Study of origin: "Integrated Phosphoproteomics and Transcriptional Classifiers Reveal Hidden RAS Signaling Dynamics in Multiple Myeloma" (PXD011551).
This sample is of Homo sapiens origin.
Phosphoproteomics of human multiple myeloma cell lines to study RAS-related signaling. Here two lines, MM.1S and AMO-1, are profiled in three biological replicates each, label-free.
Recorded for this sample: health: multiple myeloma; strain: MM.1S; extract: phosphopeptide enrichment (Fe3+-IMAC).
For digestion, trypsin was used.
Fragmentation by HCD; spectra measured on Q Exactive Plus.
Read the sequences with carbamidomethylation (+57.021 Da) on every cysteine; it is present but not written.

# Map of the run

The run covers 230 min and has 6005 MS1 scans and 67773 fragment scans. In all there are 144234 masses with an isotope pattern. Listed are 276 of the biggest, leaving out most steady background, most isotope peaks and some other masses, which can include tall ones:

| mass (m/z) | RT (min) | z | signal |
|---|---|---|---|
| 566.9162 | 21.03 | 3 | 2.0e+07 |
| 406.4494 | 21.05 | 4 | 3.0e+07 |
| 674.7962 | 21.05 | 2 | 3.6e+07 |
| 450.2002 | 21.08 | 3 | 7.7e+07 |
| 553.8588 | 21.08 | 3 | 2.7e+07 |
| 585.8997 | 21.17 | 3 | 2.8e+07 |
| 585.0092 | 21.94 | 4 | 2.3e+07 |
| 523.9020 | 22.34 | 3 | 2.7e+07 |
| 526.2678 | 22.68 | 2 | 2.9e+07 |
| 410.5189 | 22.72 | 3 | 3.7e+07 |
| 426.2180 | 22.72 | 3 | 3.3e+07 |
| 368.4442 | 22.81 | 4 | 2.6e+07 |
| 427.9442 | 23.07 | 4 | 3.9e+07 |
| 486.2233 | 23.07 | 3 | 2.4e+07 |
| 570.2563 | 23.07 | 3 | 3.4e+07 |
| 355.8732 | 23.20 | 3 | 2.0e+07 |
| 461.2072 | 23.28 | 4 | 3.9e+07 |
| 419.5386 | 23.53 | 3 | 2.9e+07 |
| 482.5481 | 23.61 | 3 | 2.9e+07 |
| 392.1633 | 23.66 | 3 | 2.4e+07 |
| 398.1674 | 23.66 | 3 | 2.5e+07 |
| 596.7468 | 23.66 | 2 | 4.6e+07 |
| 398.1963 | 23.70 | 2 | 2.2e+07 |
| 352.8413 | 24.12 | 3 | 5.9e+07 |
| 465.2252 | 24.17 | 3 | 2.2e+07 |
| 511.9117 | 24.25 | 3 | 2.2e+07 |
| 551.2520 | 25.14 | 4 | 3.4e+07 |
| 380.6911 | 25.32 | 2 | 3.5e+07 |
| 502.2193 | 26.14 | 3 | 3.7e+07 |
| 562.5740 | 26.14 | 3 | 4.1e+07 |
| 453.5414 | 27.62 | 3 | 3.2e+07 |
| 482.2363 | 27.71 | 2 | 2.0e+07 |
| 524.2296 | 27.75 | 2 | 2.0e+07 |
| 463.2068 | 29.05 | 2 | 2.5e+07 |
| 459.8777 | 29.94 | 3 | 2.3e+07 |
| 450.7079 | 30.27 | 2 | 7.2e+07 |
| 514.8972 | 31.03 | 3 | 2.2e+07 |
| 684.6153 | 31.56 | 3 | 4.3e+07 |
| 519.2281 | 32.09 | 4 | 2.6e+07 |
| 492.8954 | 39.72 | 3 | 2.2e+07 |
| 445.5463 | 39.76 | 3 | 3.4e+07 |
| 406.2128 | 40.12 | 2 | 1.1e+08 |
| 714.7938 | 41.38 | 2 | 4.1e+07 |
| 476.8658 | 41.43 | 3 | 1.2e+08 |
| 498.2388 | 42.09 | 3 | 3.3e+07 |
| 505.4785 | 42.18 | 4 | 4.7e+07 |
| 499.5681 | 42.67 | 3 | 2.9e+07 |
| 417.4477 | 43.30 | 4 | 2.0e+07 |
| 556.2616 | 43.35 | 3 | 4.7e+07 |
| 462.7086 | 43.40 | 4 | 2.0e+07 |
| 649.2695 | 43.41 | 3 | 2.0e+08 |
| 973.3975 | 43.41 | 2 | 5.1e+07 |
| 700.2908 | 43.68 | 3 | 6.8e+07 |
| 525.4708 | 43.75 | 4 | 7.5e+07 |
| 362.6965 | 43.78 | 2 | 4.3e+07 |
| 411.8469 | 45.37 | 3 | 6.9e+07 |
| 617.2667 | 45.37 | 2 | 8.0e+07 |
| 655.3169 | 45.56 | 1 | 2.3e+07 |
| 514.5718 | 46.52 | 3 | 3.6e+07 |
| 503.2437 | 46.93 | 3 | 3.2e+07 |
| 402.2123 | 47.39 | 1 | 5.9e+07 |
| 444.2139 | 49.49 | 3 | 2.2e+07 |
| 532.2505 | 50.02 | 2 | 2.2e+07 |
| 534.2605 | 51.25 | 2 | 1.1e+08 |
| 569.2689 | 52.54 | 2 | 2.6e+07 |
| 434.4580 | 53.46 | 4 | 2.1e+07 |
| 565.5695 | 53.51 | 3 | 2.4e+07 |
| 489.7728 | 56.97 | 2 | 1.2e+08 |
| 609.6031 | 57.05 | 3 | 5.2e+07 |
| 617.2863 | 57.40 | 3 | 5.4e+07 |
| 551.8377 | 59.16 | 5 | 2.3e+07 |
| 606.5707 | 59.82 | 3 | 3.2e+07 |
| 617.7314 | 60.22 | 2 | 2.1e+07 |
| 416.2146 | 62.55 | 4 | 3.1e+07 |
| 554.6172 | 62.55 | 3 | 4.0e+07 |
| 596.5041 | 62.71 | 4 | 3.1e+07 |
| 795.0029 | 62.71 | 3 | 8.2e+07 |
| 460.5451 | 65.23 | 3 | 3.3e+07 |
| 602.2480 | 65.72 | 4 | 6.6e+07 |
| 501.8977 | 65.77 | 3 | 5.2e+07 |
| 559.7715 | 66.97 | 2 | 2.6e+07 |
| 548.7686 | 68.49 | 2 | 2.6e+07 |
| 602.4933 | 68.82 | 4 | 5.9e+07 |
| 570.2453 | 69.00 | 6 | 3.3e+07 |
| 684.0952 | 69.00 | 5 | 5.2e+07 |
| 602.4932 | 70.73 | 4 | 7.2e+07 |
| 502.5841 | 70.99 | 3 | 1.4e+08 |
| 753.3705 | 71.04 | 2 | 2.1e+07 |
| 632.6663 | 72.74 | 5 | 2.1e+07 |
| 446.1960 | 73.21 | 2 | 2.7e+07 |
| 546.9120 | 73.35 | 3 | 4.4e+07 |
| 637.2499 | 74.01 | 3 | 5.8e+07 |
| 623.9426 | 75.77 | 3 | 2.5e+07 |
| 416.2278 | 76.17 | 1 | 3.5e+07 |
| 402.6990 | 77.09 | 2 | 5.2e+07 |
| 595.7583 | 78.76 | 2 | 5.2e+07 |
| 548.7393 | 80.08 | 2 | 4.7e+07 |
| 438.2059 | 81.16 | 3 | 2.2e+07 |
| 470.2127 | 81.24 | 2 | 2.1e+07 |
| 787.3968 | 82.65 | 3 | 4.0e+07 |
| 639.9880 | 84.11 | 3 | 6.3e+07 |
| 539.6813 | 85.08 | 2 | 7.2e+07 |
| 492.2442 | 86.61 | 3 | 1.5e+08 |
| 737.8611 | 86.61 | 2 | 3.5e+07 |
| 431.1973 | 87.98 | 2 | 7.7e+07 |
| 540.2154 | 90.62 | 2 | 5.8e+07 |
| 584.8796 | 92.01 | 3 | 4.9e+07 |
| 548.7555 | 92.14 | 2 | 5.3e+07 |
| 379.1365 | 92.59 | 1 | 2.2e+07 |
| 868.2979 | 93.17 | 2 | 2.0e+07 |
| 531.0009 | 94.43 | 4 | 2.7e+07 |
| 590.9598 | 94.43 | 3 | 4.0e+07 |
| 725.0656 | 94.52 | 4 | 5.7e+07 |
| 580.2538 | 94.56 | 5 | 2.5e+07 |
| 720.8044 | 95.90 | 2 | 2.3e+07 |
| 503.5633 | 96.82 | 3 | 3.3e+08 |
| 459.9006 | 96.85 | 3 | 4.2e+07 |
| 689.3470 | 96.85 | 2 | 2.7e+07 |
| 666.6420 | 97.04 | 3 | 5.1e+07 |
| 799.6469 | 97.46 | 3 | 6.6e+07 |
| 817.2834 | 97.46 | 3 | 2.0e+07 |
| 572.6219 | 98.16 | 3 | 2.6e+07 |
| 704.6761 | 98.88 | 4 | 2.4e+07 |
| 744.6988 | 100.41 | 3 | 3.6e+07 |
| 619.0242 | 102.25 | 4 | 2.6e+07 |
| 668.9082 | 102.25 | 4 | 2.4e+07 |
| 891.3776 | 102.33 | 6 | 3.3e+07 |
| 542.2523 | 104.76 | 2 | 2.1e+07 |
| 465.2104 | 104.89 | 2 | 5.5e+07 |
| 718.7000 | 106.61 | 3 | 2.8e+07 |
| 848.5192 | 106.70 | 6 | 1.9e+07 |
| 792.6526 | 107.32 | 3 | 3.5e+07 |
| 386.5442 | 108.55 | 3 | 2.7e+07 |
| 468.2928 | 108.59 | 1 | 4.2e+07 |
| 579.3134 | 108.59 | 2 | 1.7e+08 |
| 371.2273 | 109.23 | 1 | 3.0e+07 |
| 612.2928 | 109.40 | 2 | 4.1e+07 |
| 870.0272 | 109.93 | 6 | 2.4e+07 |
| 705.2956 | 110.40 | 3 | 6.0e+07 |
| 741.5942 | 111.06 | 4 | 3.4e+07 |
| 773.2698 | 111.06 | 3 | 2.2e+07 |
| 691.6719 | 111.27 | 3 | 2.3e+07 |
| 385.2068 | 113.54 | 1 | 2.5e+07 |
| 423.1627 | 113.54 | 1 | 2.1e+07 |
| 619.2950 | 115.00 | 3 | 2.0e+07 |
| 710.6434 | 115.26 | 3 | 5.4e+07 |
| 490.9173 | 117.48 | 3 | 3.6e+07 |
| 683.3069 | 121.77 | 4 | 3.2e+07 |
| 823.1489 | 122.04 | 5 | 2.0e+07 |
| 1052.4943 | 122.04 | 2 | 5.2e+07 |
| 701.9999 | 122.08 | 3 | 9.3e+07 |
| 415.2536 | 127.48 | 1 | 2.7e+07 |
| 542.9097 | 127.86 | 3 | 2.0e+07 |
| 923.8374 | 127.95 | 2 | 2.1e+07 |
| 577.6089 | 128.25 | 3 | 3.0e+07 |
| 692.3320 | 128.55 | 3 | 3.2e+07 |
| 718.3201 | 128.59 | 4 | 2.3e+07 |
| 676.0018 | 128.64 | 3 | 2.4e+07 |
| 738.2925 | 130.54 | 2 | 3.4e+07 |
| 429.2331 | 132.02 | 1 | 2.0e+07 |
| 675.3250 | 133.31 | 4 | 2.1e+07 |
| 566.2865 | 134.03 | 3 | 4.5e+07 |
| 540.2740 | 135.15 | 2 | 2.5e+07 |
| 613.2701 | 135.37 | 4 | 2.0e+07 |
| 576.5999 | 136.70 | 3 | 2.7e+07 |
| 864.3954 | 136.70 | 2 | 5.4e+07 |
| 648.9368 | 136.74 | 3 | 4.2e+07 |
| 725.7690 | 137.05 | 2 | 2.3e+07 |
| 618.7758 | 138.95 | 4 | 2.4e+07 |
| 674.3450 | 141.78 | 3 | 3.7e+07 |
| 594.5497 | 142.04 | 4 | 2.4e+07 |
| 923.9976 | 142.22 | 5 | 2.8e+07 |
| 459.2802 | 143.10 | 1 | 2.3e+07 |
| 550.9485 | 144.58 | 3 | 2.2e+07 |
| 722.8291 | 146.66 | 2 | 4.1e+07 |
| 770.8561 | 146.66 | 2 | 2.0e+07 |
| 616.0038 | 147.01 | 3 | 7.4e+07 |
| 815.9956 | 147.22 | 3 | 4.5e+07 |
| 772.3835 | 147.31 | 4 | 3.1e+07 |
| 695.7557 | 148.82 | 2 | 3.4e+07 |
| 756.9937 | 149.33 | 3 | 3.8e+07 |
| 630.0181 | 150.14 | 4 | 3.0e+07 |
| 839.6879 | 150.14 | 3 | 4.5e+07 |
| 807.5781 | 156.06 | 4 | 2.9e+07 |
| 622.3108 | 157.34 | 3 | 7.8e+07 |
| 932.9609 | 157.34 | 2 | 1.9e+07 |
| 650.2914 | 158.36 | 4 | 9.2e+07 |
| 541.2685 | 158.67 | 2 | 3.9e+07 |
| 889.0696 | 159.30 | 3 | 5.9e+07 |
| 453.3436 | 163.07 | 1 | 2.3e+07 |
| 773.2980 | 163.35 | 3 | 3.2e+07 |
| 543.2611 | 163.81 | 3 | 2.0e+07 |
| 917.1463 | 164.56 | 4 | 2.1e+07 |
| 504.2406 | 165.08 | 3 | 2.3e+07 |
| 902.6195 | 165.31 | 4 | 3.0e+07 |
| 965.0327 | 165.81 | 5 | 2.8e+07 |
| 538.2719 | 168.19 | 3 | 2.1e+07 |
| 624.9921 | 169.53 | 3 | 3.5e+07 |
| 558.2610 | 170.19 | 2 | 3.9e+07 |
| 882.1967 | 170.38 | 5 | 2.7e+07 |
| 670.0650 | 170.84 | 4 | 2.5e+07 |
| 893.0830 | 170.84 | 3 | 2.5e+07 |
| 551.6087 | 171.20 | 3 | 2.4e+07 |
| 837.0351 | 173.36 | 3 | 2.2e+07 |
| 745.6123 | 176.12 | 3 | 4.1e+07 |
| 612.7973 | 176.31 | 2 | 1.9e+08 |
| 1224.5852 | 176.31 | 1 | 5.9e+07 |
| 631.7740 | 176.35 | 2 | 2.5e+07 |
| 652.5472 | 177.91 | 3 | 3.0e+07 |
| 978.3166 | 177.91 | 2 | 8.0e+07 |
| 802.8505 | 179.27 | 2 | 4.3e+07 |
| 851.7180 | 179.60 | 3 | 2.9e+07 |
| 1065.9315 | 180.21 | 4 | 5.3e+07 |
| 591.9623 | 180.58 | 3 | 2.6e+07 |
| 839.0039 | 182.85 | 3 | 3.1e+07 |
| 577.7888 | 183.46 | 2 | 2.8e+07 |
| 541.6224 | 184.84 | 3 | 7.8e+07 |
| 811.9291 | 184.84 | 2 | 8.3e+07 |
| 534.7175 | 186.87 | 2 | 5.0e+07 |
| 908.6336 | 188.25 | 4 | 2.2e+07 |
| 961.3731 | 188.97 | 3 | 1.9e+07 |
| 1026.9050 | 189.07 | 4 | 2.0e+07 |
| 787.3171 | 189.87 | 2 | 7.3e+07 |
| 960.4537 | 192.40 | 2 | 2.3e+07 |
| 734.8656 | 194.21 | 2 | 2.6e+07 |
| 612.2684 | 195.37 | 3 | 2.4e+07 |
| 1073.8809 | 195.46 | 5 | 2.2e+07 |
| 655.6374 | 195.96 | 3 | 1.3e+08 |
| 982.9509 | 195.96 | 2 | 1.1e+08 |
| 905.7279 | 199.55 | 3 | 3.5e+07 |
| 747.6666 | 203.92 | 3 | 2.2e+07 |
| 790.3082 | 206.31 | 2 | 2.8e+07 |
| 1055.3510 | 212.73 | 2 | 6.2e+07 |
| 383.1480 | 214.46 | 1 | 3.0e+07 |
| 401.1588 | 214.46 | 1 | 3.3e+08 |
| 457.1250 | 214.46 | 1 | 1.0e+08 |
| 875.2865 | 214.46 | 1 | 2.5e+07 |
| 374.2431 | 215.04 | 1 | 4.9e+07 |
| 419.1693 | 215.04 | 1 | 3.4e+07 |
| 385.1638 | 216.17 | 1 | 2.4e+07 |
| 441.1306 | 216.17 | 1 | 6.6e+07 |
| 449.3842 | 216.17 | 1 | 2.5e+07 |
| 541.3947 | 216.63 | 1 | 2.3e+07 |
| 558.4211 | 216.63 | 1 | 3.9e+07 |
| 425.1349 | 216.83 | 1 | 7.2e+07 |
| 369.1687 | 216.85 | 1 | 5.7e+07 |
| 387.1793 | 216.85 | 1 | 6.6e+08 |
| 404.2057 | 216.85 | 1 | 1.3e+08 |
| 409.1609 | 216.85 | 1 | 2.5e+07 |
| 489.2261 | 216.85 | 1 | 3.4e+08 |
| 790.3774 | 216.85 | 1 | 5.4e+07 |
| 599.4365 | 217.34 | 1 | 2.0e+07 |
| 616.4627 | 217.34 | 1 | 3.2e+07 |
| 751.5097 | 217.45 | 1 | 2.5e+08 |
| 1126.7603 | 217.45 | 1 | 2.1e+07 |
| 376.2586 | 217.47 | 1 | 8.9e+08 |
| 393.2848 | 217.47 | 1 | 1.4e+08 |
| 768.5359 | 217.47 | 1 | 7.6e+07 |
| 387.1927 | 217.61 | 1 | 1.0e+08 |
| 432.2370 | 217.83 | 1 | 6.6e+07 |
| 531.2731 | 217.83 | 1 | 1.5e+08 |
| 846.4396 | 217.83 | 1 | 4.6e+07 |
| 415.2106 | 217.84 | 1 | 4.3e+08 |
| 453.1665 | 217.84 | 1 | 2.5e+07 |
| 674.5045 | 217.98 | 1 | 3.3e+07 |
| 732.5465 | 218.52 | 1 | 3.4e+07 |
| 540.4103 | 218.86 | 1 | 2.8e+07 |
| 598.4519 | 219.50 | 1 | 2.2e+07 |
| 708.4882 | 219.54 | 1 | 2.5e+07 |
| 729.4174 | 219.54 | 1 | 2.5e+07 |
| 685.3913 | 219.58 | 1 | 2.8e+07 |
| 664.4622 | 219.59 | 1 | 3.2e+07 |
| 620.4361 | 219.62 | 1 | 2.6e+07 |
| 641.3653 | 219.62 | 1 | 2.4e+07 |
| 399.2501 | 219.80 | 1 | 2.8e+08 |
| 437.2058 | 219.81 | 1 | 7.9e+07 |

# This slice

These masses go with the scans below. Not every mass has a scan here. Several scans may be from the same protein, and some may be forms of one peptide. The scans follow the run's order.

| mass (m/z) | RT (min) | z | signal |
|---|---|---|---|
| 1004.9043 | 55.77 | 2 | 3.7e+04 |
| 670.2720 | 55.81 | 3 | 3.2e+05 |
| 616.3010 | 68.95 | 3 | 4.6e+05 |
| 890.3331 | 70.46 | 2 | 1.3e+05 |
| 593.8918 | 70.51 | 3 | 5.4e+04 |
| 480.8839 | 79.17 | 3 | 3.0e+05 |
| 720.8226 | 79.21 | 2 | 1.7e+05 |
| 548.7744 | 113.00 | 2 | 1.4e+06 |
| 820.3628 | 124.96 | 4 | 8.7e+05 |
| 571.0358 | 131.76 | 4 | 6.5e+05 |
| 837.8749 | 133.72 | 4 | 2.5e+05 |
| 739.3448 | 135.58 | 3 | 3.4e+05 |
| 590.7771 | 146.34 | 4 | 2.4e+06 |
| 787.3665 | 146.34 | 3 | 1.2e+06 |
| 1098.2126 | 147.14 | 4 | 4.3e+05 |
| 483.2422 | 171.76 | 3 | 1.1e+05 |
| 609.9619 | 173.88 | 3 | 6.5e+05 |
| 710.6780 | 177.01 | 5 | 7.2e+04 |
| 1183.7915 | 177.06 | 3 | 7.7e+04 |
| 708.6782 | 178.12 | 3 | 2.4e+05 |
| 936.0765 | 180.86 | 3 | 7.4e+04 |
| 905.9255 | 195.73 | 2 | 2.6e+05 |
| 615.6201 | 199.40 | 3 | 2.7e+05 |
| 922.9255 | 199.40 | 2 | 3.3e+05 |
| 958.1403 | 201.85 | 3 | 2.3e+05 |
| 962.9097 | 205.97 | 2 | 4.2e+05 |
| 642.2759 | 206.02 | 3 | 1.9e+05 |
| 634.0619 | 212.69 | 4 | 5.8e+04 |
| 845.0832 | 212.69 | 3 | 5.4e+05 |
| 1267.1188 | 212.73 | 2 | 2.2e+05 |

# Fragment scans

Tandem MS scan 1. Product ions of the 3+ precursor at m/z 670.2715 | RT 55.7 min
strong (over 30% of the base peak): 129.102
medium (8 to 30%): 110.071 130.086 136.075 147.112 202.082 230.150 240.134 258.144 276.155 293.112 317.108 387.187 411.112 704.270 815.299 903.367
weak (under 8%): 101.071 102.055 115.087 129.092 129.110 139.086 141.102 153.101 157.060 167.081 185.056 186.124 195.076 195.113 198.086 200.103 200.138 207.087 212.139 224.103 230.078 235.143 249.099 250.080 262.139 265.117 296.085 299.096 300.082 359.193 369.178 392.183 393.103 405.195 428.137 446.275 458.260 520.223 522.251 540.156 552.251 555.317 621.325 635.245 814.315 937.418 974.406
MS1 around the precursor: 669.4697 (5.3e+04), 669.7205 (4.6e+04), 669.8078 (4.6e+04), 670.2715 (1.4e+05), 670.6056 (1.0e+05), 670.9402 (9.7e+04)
Candidate sequences:
1) TKEYVSNDAAQS[Phospho]DDEEK, 99%
Assignments: {"y1-H2O": 129.102, "y1": 147.112, "y1-NH3": 130.086, "y6-H3PO4": 704.270, "y2-H2O": 258.144, "y3-H2O": 387.187, "Imm-Y": 136.075, "int SND": 317.108, "y2": 276.155, "b2": 230.150, "y8-H3PO4": 903.367, "Imm-E": 102.055, "y4": 520.223, "b4": 522.251, "b2-H2O": 212.139, "b3": 359.193, "b5": 621.325, "y3": 405.195, "Imm-Q": 101.071, "y5": 635.245, "int SND-H2O": 299.096, "y9-H3PO4": 974.406, "b8": 937.418, "int EYV": 392.183}

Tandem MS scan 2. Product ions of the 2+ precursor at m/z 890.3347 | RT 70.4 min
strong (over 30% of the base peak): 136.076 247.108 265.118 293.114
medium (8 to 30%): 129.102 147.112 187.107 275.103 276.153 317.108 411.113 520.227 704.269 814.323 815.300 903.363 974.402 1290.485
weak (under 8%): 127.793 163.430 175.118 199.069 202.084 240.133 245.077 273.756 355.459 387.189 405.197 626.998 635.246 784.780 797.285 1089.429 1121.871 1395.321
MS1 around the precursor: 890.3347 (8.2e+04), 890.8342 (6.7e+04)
Compared with scan 1, this peptide measures about 229.14 Da lighter. The peaks in common include scan 1's y1, y2, y3, y4 and y5. Moved by the same mass: that scan's b4 to 293.114 (b2 here).
Candidate sequences:
1) EYVSNDAAQS[Phospho]DDEEK, 99%
Assignments: {"a2": 265.118, "b2": 293.114, "Imm-Y": 136.076, "y1-H2O": 129.102, "y6-H3PO4": 704.269, "int SND": 317.108, "y8-H3PO4": 903.363, "y12-H3PO4": 1290.485, "int VS": 187.107, "b2-H2O": 275.103, "y1": 147.112, "y4": 520.227, "y9-H3PO4": 974.402, "y2": 276.153, "int DE": 245.077, "y3": 405.197, "y10-H3PO4": 1089.429, "y3-H2O": 387.189, "y5": 635.246}

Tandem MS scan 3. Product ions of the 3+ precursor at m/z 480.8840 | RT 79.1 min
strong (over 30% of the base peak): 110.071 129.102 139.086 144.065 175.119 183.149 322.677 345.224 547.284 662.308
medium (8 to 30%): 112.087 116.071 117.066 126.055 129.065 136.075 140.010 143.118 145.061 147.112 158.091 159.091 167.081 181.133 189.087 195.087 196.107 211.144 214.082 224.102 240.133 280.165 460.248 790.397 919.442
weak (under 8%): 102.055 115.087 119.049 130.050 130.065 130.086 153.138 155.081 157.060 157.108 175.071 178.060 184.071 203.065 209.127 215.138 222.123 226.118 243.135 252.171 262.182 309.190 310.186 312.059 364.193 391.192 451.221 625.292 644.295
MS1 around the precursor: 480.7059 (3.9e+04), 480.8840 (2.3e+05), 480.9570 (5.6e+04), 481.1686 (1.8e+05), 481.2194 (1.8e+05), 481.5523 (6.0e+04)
Candidate sequences:
1) SGS[Phospho]PLEKDSDGLR, 95%
Assignments: {"y3": 345.224, "y1": 175.119, "y5": 547.284, "y6": 662.308, "y7": 790.397, "b2": 145.061, "b3-H3PO4": 214.082, "y1-NH3": 158.091, "y8": 919.442, "a2": 117.066, "y4": 460.248, "Imm-R-NH3": 112.087, "y8-H2O²⁺": 451.221, "y6-H2O": 644.295, "Imm-E": 102.055, "y1-H2O": 157.108, "b3": 312.059}

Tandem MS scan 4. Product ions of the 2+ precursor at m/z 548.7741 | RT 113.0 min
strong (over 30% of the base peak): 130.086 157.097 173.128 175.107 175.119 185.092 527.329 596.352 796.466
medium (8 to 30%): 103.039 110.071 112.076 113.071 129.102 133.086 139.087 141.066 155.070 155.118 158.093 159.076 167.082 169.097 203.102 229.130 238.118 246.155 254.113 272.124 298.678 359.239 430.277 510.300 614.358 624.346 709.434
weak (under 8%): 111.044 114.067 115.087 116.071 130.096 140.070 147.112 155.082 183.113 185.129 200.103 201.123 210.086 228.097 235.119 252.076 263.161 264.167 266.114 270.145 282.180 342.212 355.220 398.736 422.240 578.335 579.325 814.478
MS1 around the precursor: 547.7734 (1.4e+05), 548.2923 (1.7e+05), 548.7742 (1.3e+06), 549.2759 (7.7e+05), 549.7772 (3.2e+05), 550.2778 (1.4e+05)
Candidate sequences:
1) TTSIS[Phospho]PALAR, 99%
Assignments: {"y5": 527.329, "y8-H3PO4": 796.466, "b2-H2O": 185.092, "y1": 175.119, "y6-H3PO4": 596.352, "a2": 175.107, "int SI-CO": 173.128, "b3-H2O": 272.124, "y7-H3PO4": 709.434, "b2": 203.102, "y2": 246.155, "y4": 430.277, "y3": 359.239, "y6-H3PO4²⁺": 298.678, "int PA": 169.097, "y1-NH3": 158.093, "y2-NH3": 229.130, "y5-NH3": 510.300, "int PAL": 282.180, "int SI-H2O": 183.113, "y7-H3PO4²⁺": 355.220, "y5²⁺": 264.167, "y3-NH3": 342.212, "int SI": 201.123, "y8-H3PO4²⁺": 398.736, "int AL": 185.129}

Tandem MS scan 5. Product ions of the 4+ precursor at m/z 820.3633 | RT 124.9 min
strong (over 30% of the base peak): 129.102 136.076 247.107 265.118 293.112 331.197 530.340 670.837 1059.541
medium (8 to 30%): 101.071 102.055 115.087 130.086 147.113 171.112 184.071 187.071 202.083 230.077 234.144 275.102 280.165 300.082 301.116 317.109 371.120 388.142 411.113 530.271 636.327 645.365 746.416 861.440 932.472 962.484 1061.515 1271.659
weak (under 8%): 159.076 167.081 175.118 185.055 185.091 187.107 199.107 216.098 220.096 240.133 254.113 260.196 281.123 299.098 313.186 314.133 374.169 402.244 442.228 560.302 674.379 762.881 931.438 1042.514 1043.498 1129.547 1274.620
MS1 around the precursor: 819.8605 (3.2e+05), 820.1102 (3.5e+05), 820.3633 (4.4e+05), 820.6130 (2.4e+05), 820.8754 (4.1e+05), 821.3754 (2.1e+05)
Candidate sequences:
1) EYVS[Phospho]NDAAQSDDEEKLQSQPTDTDGGRLK via the M+2 peak, 50%
2) EYVSNDAAQS[Phospho]DDEEKLQSQPTDTDGGRLK via the M+2 peak, 35%
The site of the modification is ambiguous.
Assignments (best match): {"a2": 265.118, "y10": 1059.541, "y1-H2O": 129.102, "Imm-Y": 136.076, "y5": 530.340, "b2": 293.112, "y1": 147.113, "y7": 746.416, "int ND-CO": 202.083, "y8": 861.440, "y10²⁺": 530.271, "Imm-Q": 101.071, "int ND": 230.077, "y1-NH3": 130.086, "b2-H2O": 275.102, "y9": 962.484, "y6": 645.365, "int DA": 187.071, "int NDA": 301.116, "int PT-CO": 171.112, "a1": 102.055, "y10-NH3": 1042.514, "y12": 1274.620, "y2": 260.196, "b3-H2O": 374.169, "int DA-CO": 159.076, "int PT": 199.107, "int QS": 216.098, "int PTD": 314.133}

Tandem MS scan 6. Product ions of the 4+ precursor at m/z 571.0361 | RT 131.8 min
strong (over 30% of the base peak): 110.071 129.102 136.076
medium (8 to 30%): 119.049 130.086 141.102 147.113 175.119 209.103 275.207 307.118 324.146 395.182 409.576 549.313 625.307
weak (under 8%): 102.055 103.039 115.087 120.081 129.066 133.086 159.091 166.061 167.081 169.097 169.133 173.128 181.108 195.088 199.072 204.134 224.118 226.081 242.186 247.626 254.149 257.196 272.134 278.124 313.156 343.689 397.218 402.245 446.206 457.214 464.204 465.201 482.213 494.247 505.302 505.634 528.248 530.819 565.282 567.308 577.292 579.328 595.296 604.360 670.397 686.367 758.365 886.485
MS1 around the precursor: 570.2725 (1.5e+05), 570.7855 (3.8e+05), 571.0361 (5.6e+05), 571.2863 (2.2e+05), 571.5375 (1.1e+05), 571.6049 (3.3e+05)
Candidate sequences:
1) WHASLYPASGRSS[Phospho]PVESLKK via the M+1 peak, 55%
2) WHASLYPASGRS[Phospho]SPVESLKK via the M+1 peak, 15%
3) WHASLYPAS[Phospho]GRSSPVESLKK via the M+1 peak, 15%
The site of the modification is ambiguous.
Assignments (best match): {"Imm-Y": 136.076, "y1-H2O": 129.102, "Imm-H": 110.071, "b2": 324.146, "y1-NH3": 130.086, "y1": 147.113, "int PA-CO": 141.102, "int HA": 209.103, "b3": 395.182, "y2": 275.207, "Imm-W": 159.091, "b5-H2O": 577.292, "b5": 595.296, "int PA": 169.097, "b4-H2O": 464.204, "Imm-E": 102.055, "b4": 482.213, "int LK": 242.186, "b6": 758.365, "y5": 604.360, "int HA-CO": 181.108, "y2-H2O": 257.196}

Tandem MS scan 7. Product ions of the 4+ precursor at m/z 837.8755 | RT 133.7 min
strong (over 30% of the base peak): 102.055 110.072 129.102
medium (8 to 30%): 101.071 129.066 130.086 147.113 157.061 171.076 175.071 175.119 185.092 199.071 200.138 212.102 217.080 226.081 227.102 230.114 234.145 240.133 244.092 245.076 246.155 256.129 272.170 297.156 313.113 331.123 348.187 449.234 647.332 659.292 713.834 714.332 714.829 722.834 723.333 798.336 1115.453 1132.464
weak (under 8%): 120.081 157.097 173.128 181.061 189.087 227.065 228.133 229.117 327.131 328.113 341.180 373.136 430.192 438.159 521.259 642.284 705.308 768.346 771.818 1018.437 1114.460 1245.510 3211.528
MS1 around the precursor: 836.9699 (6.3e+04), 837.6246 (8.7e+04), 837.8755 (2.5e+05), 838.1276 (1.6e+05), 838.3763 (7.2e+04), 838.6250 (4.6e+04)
Candidate sequences:
1) EDTQKASEENLLSSSSVPSADRDSS[Phospho]PTTNSK via the M+1 peak, 55%
2) EDTQKASEENLLSSSSVPS[Phospho]ADRDSSPTTNSK via the M+1 peak, 15%
3) EDTQKASEENLLSSSSVPSADRDS[Phospho]SPTTNSK via the M+1 peak, 15%
The site of the modification is ambiguous.
Assignments (best match): {"y1-H2O": 129.102, "a1": 102.055, "y1": 147.113, "y2": 234.145, "y1-NH3": 130.086, "y3": 348.187, "b13-NH3²⁺": 714.829, "a2": 217.080, "b10": 1132.464, "b13²⁺": 723.333, "b13-H2O²⁺": 714.332, "y6": 647.332, "b10-NH3": 1115.453, "y14-H3PO4²⁺": 722.834, "int PSA": 256.129, "b2": 245.076, "Imm-Q": 101.071, "y4": 449.234, "b2-H2O": 227.065, "b3-H2O": 328.113, "y14²⁺": 771.818, "b10-H2O": 1114.460, "int PSADRD": 642.284, "b9": 1018.437, "int EEN": 373.136}

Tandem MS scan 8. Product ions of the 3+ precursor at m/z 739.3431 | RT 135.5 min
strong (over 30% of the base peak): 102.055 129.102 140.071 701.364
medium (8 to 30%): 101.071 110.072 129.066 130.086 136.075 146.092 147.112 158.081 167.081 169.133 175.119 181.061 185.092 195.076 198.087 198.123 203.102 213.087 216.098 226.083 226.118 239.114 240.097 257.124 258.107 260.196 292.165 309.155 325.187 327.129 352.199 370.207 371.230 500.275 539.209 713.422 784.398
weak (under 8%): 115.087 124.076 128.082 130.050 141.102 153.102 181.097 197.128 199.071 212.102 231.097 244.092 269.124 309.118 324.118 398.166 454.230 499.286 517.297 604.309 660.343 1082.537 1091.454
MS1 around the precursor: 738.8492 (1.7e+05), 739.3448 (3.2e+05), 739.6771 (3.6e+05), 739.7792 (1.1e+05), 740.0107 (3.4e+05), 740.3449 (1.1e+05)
Candidate sequences:
1) ETENTAYKVGNES[Phospho]PVQELK, 85%
Assignments: {"y1-H2O": 129.102, "a1": 102.055, "b2-H2O": 213.087, "y1": 147.112, "y1-NH3": 130.086, "y2": 260.196, "Imm-Y": 136.075, "a2": 203.102, "Imm-Q": 101.071, "y6": 713.422, "int PVQ": 325.187, "y4-NH3": 500.275, "y3-H2O": 371.230, "b2": 231.097, "y4": 517.297, "y10-H3PO4": 1082.537, "y4-H2O": 499.286, "int PVQE": 454.230}

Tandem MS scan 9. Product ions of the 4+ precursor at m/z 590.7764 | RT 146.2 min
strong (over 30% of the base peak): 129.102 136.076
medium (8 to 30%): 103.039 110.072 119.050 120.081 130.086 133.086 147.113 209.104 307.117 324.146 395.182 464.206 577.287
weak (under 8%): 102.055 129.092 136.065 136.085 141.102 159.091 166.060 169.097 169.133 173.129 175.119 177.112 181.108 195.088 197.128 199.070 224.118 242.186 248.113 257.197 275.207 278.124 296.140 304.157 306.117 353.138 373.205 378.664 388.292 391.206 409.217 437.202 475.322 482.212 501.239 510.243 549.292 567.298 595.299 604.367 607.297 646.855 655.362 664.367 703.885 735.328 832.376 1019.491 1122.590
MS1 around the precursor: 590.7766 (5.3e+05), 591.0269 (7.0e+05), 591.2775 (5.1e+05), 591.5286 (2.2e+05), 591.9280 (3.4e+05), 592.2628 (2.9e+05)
Candidate sequences:
1) WHASLY[Phospho]PASGRSS[Phospho]PVESLKK, 40%
2) WHASLYPASGRS[Phospho]S[Phospho]PVESLKK, 15%
3) WHASLY[Phospho]PASGRS[Phospho]SPVESLKK, 10%
4) WHASLYPAS[Phospho]GRSS[Phospho]PVESLKK, 10%
The site of the modification is ambiguous.
Assignments (best match): {"Imm-Y": 136.076, "y1-H2O": 129.102, "b2": 324.146, "Imm-H": 110.072, "y1": 147.113, "y1-NH3": 130.086, "int HA": 209.104, "b3": 395.182, "b4-H2O": 464.206, "b5-H2O": 577.287, "y2": 275.207, "Imm-W": 159.091, "b5": 595.299, "int PA-CO": 141.102, "int PV-CO": 169.133, "int HASL": 409.217, "b4": 482.212, "y4": 475.322, "int PA": 169.097, "y2-H2O": 257.197, "int HA-CO": 181.108, "Imm-E": 102.055, "int LK": 242.186, "y3": 388.292, "y5": 604.367, "y13-H3PO4²⁺": 664.367, "int PV": 197.128}

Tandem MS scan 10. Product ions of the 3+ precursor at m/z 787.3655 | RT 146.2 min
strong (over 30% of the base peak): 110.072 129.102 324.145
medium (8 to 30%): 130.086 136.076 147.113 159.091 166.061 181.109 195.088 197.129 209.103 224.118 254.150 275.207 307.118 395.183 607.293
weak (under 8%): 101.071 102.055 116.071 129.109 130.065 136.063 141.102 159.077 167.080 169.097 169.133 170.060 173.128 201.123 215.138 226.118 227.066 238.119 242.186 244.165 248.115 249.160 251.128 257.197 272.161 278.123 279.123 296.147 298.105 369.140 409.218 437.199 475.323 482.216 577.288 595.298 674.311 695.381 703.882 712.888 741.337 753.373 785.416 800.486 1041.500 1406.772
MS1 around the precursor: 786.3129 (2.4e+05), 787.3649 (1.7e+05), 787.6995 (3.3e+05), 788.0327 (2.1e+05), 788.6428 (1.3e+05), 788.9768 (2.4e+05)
Candidate sequences:
1) WHASLYPASGRS[Phospho]S[Phospho]PVESLKK, 50%
2) WHASLYPAS[Phospho]GRSS[Phospho]PVESLKK, 15%
3) WHASLY[Phospho]PASGRSS[Phospho]PVESLKK, 10%
The site of the modification is ambiguous.
Assignments (best match): {"y1-H2O": 129.102, "b2": 324.145, "Imm-H": 110.072, "Imm-W": 159.091, "Imm-Y": 136.076, "b3": 395.183, "y1": 147.113, "int ASL-H2O": 254.150, "y2": 275.207, "y1-NH3": 130.086, "y4": 475.323, "y2-H2O": 257.197, "Imm-E": 102.055, "y7": 800.486, "int ASL": 272.161, "a2": 296.147, "y11²⁺": 674.311, "b5-H2O": 577.288, "int HASL": 409.218, "b5": 595.298, "b4": 482.216}

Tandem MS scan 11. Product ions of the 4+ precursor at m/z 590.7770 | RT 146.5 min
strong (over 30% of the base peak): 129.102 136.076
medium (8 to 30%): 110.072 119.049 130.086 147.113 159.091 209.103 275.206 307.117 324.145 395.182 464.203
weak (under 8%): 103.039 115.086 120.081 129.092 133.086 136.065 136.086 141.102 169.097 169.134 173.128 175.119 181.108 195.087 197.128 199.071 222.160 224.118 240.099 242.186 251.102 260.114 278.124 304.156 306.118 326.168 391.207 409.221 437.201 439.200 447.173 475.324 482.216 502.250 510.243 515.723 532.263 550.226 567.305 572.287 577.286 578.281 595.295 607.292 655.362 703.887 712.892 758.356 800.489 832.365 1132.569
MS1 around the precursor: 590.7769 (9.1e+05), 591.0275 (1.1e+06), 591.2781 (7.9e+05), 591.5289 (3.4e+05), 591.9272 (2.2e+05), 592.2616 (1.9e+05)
Candidate sequences:
1) WHASLYPASGRS[Phospho]S[Phospho]PVESLKK, 35%
2) WHASLYPAS[Phospho]GRSS[Phospho]PVESLKK, 35%
3) WHASLYPAS[Phospho]GRS[Phospho]SPVESLKK, 10%
4) WHASLY[Phospho]PASGRSS[Phospho]PVESLKK, 5%
The site of the modification is ambiguous.
Assignments (best match): {"Imm-Y": 136.076, "y1-H2O": 129.102, "b2": 324.145, "Imm-H": 110.072, "y1": 147.113, "b3": 395.182, "int HA": 209.103, "y1-NH3": 130.086, "Imm-W": 159.091, "y2": 275.206, "b4-H2O": 464.203, "b5-H2O": 577.286, "b5": 595.295, "a5": 567.305, "int PA-CO": 141.102, "b4": 482.216, "int LK": 242.186, "int HASL": 409.221, "b6": 758.356, "int PA": 169.097, "int PV-CO": 169.134, "y7": 800.489, "int PV": 197.128, "y4": 475.324, "int HA-CO": 181.108, "int PVE": 326.168}

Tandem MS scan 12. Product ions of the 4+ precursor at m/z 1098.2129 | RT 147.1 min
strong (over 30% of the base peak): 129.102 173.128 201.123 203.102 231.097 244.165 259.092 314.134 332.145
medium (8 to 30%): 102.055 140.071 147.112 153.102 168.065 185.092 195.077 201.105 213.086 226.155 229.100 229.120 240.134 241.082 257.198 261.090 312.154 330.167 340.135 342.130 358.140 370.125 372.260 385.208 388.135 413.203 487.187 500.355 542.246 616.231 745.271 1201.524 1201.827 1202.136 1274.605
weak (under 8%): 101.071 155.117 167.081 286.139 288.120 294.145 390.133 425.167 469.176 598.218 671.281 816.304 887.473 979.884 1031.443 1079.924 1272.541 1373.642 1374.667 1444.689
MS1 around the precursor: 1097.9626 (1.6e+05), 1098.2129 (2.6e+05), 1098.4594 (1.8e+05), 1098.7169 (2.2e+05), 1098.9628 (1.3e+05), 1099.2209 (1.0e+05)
Candidate sequences: unassigned

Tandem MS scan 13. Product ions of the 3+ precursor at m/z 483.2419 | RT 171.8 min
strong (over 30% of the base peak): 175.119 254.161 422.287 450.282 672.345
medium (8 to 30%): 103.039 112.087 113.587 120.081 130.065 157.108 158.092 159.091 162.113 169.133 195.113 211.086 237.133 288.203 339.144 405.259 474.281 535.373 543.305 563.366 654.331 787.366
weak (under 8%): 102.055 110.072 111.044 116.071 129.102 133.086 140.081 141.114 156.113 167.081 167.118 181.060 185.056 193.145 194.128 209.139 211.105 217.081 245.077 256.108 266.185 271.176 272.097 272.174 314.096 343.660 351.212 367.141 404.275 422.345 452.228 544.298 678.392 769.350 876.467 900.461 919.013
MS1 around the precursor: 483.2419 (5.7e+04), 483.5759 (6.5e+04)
Candidate sequences:
1) RPPVLDES[Phospho]WIR, 99%
Assignments: {"a4": 422.287, "y1": 175.119, "b2": 254.161, "b4": 450.282, "y5-H3PO4": 672.345, "y2": 288.203, "Imm-W": 159.091, "y6-H3PO4": 787.366, "int PP": 195.113, "y4-H3PO4": 543.305, "b2-NH3": 237.133, "Imm-R-NH3": 112.087, "y1-H2O": 157.108, "y3": 474.281, "a5": 535.373, "y1-NH3": 158.092, "b5": 563.366, "b6": 678.392, "y2-NH3": 271.176, "Imm-E": 102.055, "int DE-CO": 217.081, "y7-H3PO4": 900.461, "b3": 351.212, "int PP-CO": 167.118, "int DE": 245.077}

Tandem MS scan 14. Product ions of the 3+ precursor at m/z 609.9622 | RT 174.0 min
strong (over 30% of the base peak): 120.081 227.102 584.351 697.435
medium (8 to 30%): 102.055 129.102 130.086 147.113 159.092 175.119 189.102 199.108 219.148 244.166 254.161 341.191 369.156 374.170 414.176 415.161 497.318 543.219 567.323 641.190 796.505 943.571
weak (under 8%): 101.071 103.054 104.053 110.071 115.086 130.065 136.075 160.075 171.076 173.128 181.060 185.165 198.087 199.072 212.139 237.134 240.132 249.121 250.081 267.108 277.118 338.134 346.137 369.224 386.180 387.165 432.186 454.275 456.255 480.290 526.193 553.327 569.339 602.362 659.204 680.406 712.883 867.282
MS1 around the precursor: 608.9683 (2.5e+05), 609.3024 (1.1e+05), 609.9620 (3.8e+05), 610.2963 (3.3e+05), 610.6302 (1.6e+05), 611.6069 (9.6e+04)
Candidate sequences:
1) QSS[Phospho]FEPEFVISPRPK, 85%
2) QS[Phospho]SFEPEFVISPRPK, 15%
The site of the modification is ambiguous.
Assignments (best match): {"Imm-F": 120.081, "y6": 697.435, "y5": 584.351, "int EP": 227.102, "y4": 497.318, "y1-H2O": 129.102, "int EP-CO": 199.108, "int FEP": 374.170, "y7": 796.505, "int PR": 254.161, "y2": 244.166, "Imm-E": 102.055, "b5-H2O": 641.190, "y1": 147.113, "y5-NH3": 567.323, "y1-NH3": 130.086, "int SPR": 341.191, "y8": 943.571, "int FE": 277.118, "int ISPR": 454.275, "b5": 659.204, "y6-NH3": 680.406, "y4-NH3": 480.290, "b7-H2O": 867.282, "b2-NH3": 199.072, "b2-H2O": 198.087, "a1": 101.071, "int FE-CO": 249.121, "b4-H3PO4": 432.186}

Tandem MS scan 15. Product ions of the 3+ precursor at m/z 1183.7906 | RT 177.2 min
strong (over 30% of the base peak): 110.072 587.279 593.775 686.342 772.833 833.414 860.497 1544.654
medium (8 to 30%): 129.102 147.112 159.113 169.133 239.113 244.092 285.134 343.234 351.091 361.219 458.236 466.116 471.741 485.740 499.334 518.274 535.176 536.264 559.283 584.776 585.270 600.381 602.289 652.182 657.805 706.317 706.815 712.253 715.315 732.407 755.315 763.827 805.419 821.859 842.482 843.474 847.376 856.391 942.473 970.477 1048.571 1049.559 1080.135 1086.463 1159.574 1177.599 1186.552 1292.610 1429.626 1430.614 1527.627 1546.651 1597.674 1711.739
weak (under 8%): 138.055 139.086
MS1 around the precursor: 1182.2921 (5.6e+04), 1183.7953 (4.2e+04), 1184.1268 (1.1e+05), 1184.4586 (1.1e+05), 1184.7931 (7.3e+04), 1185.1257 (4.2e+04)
Candidate sequences:
1) SVRDEVFHTDQDDPS[Phospho]S[Phospho]S[Phospho]DDEGMPYTRPVK, 95%
Assignments: {"y7": 860.497, "Imm-H": 110.072, "b7": 833.414, "b13²⁺": 772.833, "b5": 587.279, "b10²⁺": 593.775, "b6": 686.342, "b13": 1544.654, "b8": 970.477, "a7": 805.419, "b13-H2O²⁺": 763.827, "b4": 458.236, "b10": 1186.552, "b8²⁺": 485.740, "b12²⁺": 715.315, "int PYTR": 518.274, "b10-H2O²⁺": 584.776, "y9": 1048.571, "y10": 1177.599, "y1-H2O": 129.102, "b9²⁺": 536.264, "a2": 159.113, "y1": 147.112, "y3": 343.234, "b12-NH3²⁺": 706.815, "b5-H2O²⁺": 285.134, "a8": 942.473, "b11²⁺": 657.805, "b10-NH3²⁺": 585.270, "a5": 559.283, "y7-NH3": 843.474, "y4": 499.334, "b13-NH3": 1527.627, "y11": 1292.610, "b12-H2O²⁺": 706.317, "int HT": 239.113, "y5": 600.381, "y7-H2O": 842.482, "b12": 1429.626, "int DQ": 244.092}

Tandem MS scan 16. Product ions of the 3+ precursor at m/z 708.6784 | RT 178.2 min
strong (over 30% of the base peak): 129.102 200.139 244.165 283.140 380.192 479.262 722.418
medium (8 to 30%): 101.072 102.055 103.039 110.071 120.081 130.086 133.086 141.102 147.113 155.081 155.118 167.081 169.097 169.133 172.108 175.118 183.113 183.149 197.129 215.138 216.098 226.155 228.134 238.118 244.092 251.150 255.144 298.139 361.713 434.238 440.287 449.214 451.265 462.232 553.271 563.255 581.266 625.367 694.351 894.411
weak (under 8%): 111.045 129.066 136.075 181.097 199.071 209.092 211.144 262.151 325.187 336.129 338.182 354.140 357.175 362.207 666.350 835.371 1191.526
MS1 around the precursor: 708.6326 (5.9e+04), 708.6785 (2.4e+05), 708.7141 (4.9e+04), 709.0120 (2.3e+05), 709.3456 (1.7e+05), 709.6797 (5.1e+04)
Candidate sequences:
1) NLESHLMS[Phospho]PAEIPGQPVPK, 99%
Assignments: {"int PGQ": 283.140, "y2": 244.165, "a2": 200.139, "y7": 722.418, "y1-H2O": 129.102, "int PGQPV": 479.262, "int PGQP": 380.192, "b8-H3PO4": 894.411, "Imm-H": 110.071, "Imm-Q": 101.072, "y4": 440.287, "b6": 694.351, "y2-H2O": 226.155, "y7²⁺": 361.713, "y1": 147.113, "Imm-E": 102.055, "b5": 581.266, "b2": 228.134, "int PAE": 298.139, "y1-NH3": 130.086, "a5": 553.271, "y6": 625.367, "b5-H2O": 563.255, "int ESH": 354.140, "int QPV": 325.187, "int SHL": 338.182, "int ESH-H2O": 336.129, "b3": 357.175}

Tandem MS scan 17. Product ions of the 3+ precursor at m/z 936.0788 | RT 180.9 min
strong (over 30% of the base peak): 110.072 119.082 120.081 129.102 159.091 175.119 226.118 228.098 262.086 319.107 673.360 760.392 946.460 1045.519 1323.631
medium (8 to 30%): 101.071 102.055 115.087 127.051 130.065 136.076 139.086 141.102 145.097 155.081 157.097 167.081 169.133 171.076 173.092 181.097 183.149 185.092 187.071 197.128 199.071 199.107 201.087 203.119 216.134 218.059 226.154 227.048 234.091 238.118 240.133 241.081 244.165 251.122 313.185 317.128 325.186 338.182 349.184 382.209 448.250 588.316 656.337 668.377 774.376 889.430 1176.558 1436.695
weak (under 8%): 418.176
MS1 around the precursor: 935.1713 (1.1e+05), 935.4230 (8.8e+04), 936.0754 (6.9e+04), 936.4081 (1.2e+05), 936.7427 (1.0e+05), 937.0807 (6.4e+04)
Candidate sequences:
1) TCGVNDDES[Phospho]PSKIFMVGESPQVSSR, 80%
2) TCGVNDDESPS[Phospho]KIFMVGESPQVSSR, 20%
The site of the modification is ambiguous.
Assignments (best match): {"y9": 946.460, "b2": 262.086, "y7": 760.392, "b3": 319.107, "y6": 673.360, "Imm-F": 120.081, "y10": 1045.519, "y1": 175.119, "y12": 1323.631, "Imm-E": 102.055, "y11": 1176.558, "Imm-Q": 101.071, "y3": 349.184, "int PSK": 313.185, "a2": 234.091, "int PQV": 325.186, "int CGV": 317.128, "y6-NH3": 656.337, "y13": 1436.695, "y8": 889.430, "y4": 448.250, "b4": 418.176}

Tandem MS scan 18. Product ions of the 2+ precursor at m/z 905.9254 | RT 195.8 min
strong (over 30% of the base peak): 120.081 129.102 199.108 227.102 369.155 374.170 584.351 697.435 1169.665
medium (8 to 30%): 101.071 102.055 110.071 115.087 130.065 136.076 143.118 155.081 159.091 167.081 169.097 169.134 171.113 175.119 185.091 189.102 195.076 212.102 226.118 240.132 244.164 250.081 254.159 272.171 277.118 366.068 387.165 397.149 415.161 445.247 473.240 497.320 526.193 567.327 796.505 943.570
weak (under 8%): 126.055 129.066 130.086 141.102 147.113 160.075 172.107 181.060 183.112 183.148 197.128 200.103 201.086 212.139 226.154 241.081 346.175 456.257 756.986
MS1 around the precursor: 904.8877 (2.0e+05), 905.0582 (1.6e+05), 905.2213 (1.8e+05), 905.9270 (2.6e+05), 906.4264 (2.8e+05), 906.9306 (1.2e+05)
Against scan 14, the neutral mass is about 17.03 Da lighter. Recurring here: that scan's y1, y2, y4, y5, y6, y7 and y8.
Candidate sequences:
1) [Gln->pyro-Glu]-QSS[Phospho]FEPEFVISPRPK, 50%
2) [Gln->pyro-Glu]-QS[Phospho]SFEPEFVISPRPK, 45%
The site of the modification is ambiguous.
Assignments (best match): {"Imm-F": 120.081, "y5": 584.351, "y10": 1169.665, "y1-H2O": 129.102, "int FEP": 374.170, "y6": 697.435, "y8": 943.570, "y7": 796.505, "y4": 497.320, "Imm-E": 102.055, "b4-H3PO4": 415.161, "int PEFV": 473.240, "b3": 366.068, "y2": 244.164, "Imm-Q": 101.071, "y5-NH3": 567.327, "y1": 147.113, "y1-NH3": 130.086, "y2-H2O": 226.154, "b2-H2O": 181.060}

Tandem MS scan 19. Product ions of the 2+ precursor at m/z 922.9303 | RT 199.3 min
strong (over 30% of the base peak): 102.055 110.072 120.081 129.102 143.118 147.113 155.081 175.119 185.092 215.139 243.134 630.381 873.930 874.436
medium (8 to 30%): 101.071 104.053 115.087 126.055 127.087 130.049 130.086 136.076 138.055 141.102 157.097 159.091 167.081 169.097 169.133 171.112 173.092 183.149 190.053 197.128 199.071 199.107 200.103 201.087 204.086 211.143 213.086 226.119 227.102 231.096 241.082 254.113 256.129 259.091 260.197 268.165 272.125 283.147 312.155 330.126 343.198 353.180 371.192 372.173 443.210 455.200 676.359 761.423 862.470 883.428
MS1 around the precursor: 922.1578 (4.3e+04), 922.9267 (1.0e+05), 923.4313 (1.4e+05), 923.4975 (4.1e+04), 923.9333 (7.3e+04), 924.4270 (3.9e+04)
Candidate sequences:
1) LEEAMS[Phospho]ELTMPSSVLK, 90%
Assignments: {"y6": 630.381, "y1-H2O": 129.102, "b2": 243.134, "a2": 215.139, "y1": 147.113, "Imm-E": 102.055, "parent-H3PO4²⁺ M+1": 874.436, "parent-H3PO4²⁺": 873.930, "y2": 260.197, "int PSS-H2O": 254.113, "int PSSV": 371.192, "y1-NH3": 130.086, "y7": 761.423, "y8": 862.470, "b3": 372.173, "Imm-M": 104.053, "int EEA": 330.126, "b4": 443.210, "int PSS": 272.125}

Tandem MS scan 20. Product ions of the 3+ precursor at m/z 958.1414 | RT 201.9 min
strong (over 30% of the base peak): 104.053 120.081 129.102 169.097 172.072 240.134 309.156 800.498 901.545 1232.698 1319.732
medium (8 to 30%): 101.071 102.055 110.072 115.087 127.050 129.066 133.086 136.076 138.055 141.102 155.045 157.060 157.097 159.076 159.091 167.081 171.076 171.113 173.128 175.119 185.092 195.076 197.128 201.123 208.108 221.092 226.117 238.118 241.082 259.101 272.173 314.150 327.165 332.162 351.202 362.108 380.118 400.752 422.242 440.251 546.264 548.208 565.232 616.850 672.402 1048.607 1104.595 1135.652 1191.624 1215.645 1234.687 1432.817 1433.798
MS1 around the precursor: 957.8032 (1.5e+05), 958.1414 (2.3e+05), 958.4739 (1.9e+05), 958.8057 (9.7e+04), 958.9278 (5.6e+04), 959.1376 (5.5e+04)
Candidate sequences:
1) GNSSS[Phospho]PAPAASITSMLSPSFTPTSVIRK via the M+1 peak, 50%
2) GNSSSPAPAASITS[Phospho]MLSPSFTPTSVIRK via the M+1 peak, 10%
3) GNSS[Phospho]SPAPAASITSMLSPSFTPTSVIRK via the M+1 peak, 10%
4) GNSSSPAPAAS[Phospho]ITSMLSPSFTPTSVIRK via the M+1 peak, 10%
The site of the modification is ambiguous.
Assignments (best match): {"y11": 1232.698, "y7": 800.498, "y12": 1319.732, "b2": 172.072, "y1-H2O": 129.102, "Imm-F": 120.081, "int APA": 240.134, "Imm-M": 104.053, "y8": 901.545, "int PAAS": 327.165, "y13": 1432.817, "b2-NH3": 155.045, "y10": 1135.652, "y9": 1048.607, "y11²⁺": 616.850, "b3": 259.101, "y7²⁺": 400.752, "int SML": 332.162, "int PAASI": 440.251}

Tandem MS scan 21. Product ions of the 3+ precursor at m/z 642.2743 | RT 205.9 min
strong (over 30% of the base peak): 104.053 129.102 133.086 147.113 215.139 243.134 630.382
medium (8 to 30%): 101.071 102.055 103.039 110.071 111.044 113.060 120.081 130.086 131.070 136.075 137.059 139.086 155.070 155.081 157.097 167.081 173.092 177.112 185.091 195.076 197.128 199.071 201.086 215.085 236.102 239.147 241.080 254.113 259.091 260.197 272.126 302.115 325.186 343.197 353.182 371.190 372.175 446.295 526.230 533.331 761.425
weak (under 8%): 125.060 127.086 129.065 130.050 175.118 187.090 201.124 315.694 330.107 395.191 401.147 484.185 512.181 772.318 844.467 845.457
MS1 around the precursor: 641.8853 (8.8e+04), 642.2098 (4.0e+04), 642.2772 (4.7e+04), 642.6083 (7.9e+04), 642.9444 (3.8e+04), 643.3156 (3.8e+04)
Relative to scan 19, the neutral mass is about 79.96 Da heavier. The peaks in common include that scan's b2, b3, y1, y2, y6 and y7.
Candidate sequences:
1) LEEAMS[Phospho]ELT[Phospho]MPSSVLK, 99%
Assignments: {"a2": 215.139, "y6": 630.382, "b2": 243.134, "y1-H2O": 129.102, "Imm-M": 104.053, "y1": 147.113, "Imm-E": 102.055, "int PSS-H2O": 254.113, "y1-NH3": 130.086, "y2": 260.197, "int PSSV": 371.190, "int PSS": 272.126, "b3": 372.175, "y7": 761.425, "y5": 533.331, "y4": 446.295, "b7-H3PO4": 772.318, "y8-H3PO4": 844.467, "y6²⁺": 315.694}

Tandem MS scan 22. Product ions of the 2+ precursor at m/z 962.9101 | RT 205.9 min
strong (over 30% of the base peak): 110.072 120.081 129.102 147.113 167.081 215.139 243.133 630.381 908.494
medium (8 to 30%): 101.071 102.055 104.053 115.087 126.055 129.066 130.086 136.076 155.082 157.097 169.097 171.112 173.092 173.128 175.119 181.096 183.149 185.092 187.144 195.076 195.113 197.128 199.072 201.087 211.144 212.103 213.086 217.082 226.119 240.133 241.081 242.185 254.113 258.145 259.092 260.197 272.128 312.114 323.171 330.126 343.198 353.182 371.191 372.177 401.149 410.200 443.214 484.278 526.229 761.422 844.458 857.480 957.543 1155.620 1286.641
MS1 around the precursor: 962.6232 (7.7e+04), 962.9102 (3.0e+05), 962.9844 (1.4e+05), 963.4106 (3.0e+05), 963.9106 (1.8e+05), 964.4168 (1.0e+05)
Same neutral mass as scan 21, in a different charge state and at about the same time. The peaks in common include that scan's b2, b3, y1, y2, y6 and y7.
Candidate sequences:
1) LEEAMS[Phospho]ELT[Phospho]MPSSVLK, 99%
Assignments: {"y1-H2O": 129.102, "y6": 630.381, "b2": 243.133, "a2": 215.139, "y1": 147.113, "b3": 372.177, "Imm-E": 102.055, "y2": 260.197, "y1-NH3": 130.086, "y8-H3PO4": 844.458, "int PSSV": 371.191, "y7": 761.422, "y9-H3PO4": 957.543, "b4": 443.214, "int EEA": 330.126, "int PSSVL": 484.278, "Imm-M": 104.053, "y2-H2O": 242.185}

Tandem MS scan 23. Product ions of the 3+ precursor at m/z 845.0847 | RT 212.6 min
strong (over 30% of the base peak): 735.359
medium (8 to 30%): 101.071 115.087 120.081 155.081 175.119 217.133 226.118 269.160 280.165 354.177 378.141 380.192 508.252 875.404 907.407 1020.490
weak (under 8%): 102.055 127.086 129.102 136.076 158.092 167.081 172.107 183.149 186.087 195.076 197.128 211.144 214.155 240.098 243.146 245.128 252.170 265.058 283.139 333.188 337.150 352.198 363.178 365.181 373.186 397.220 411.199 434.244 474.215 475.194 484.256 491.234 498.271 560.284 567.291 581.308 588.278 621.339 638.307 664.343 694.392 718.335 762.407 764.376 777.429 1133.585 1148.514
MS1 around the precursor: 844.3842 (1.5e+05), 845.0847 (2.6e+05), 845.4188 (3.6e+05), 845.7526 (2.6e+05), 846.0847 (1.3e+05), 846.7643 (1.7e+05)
Candidate sequences:
1) IPS[Phospho]PIGFTPGPQQLLGDPFQGMR, 99%
Assignments: {"y6": 735.359, "int PQ": 226.118, "y1": 175.119, "b8-H2O": 875.404, "int PGPQ": 380.192, "y8": 907.407, "int PQQ": 354.177, "int PGPQQ": 508.252, "b3-H3PO4": 280.165, "y9": 1020.490, "Imm-Q": 101.071, "Imm-F": 120.081, "int PG": 155.081, "int PF-CO": 217.133, "b3": 378.141, "b7-H3PO4": 694.392, "a5": 560.284, "int PF": 245.128, "int PFQ": 373.186, "int GPQ": 283.139, "a2": 183.149, "y6-NH3": 718.335, "y3": 363.178, "b5": 588.278, "y4": 491.234, "b2": 211.144, "y10²⁺": 567.291, "y5": 638.307, "int PS[Phospho]": 265.058, "y1-NH3": 158.092, "y10": 1133.585, "b4": 475.194, "y4-NH3": 474.215, "int PG-CO": 127.086, "int QG": 186.087, "int GPQQ": 411.199}

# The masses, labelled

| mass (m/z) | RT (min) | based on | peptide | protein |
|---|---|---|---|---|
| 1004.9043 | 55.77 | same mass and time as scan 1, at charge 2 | TKEYVSNDAAQS[Phospho]DDEEK | WDR44 |
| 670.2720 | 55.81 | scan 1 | TKEYVSNDAAQS[Phospho]DDEEK | WDR44 |
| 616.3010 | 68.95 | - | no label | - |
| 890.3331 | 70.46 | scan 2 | EYVSNDAAQS[Phospho]DDEEK | WDR44 |
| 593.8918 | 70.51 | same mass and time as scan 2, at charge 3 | EYVSNDAAQS[Phospho]DDEEK | WDR44 |
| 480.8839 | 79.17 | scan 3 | SGS[Phospho]PLEKDSDGLR | EIF4ENIF1 |
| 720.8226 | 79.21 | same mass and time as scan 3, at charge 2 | SGS[Phospho]PLEKDSDGLR | EIF4ENIF1 |
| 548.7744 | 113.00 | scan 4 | TTSIS[Phospho]PALAR | TNIK |
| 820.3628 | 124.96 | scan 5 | EYVS[Phospho]NDAAQSDDEEKLQSQPTDTDGGRLK via the M+2 peak (site uncertain) | WDR44 |
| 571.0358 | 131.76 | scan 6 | WHASLYPASGRSS[Phospho]PVESLKK via the M+1 peak (site uncertain) | EIF4ENIF1 |
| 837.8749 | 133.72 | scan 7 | EDTQKASEENLLSSSSVPSADRDSS[Phospho]PTTNSK via the M+1 peak (site uncertain) | EIF4ENIF1 |
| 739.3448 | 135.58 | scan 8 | ETENTAYKVGNES[Phospho]PVQELK | WDR44 |
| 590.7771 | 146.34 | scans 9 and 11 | WHASLY[Phospho]PASGRSS[Phospho]PVESLKK (only a guess) | EIF4ENIF1, if the peptide is right |
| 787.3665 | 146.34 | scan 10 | WHASLYPASGRS[Phospho]S[Phospho]PVESLKK (uncertain) | EIF4ENIF1, if the peptide is right |
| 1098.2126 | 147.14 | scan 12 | no label | - |
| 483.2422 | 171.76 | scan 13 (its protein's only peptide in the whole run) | RPPVLDES[Phospho]WIR | SUN1 (rests on one peptide) |
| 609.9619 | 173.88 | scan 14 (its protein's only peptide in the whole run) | QSS[Phospho]FEPEFVISPRPK (site uncertain) | RMI1 (rests on one peptide) |
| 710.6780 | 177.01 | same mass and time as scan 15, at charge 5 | SVRDEVFHTDQDDPS[Phospho]S[Phospho]S[Phospho]DDEGMPYTRPVK | WDR44 |
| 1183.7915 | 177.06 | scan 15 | SVRDEVFHTDQDDPS[Phospho]S[Phospho]S[Phospho]DDEGMPYTRPVK | WDR44 |
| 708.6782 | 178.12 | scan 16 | NLESHLMS[Phospho]PAEIPGQPVPK | EIF4ENIF1 |
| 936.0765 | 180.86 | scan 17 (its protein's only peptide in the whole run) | TCGVNDDES[Phospho]PSKIFMVGESPQVSSR (site uncertain) | HELB (rests on one peptide) |
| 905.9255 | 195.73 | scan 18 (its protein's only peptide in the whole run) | [Gln->pyro-Glu]-QSS[Phospho]FEPEFVISPRPK (site uncertain) | RMI1 (rests on one peptide) |
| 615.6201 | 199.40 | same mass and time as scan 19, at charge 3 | LEEAMS[Phospho]ELTMPSSVLK | TTC7A |
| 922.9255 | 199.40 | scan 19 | LEEAMS[Phospho]ELTMPSSVLK | TTC7A |
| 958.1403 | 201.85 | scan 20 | GNSSS[Phospho]PAPAASITSMLSPSFTPTSVIRK via the M+1 peak (uncertain) | EIF4ENIF1, if the peptide is right |
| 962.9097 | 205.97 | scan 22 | LEEAMS[Phospho]ELT[Phospho]MPSSVLK | TTC7A |
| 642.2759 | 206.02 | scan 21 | LEEAMS[Phospho]ELT[Phospho]MPSSVLK | TTC7A |
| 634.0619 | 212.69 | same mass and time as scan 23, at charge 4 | IPS[Phospho]PIGFTPGPQQLLGDPFQGMR | EIF4ENIF1 |
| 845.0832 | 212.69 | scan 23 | IPS[Phospho]PIGFTPGPQQLLGDPFQGMR | EIF4ENIF1 |
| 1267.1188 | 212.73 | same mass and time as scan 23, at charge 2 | IPS[Phospho]PIGFTPGPQQLLGDPFQGMR | EIF4ENIF1 |

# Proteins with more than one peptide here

- Scans 1, 2, 5, 8 and 15: 5 peptides of WD repeat-containing protein 44 (WDR44, Q5JSH3). These scans cover residues 38-56, 392-422 and 456-484 of its 913 residues.
- Scans 3, 6, 7, 11, 16 and 23: 5 peptides of Eukaryotic translation initiation factor 4E transporter (EIF4ENIF1, Q9NRA8). These scans cover residues 66-85, 136-148, 506-524, 585-607 and 728-758 of its 985 residues. Scans 9, 10 and 20 may belong here too.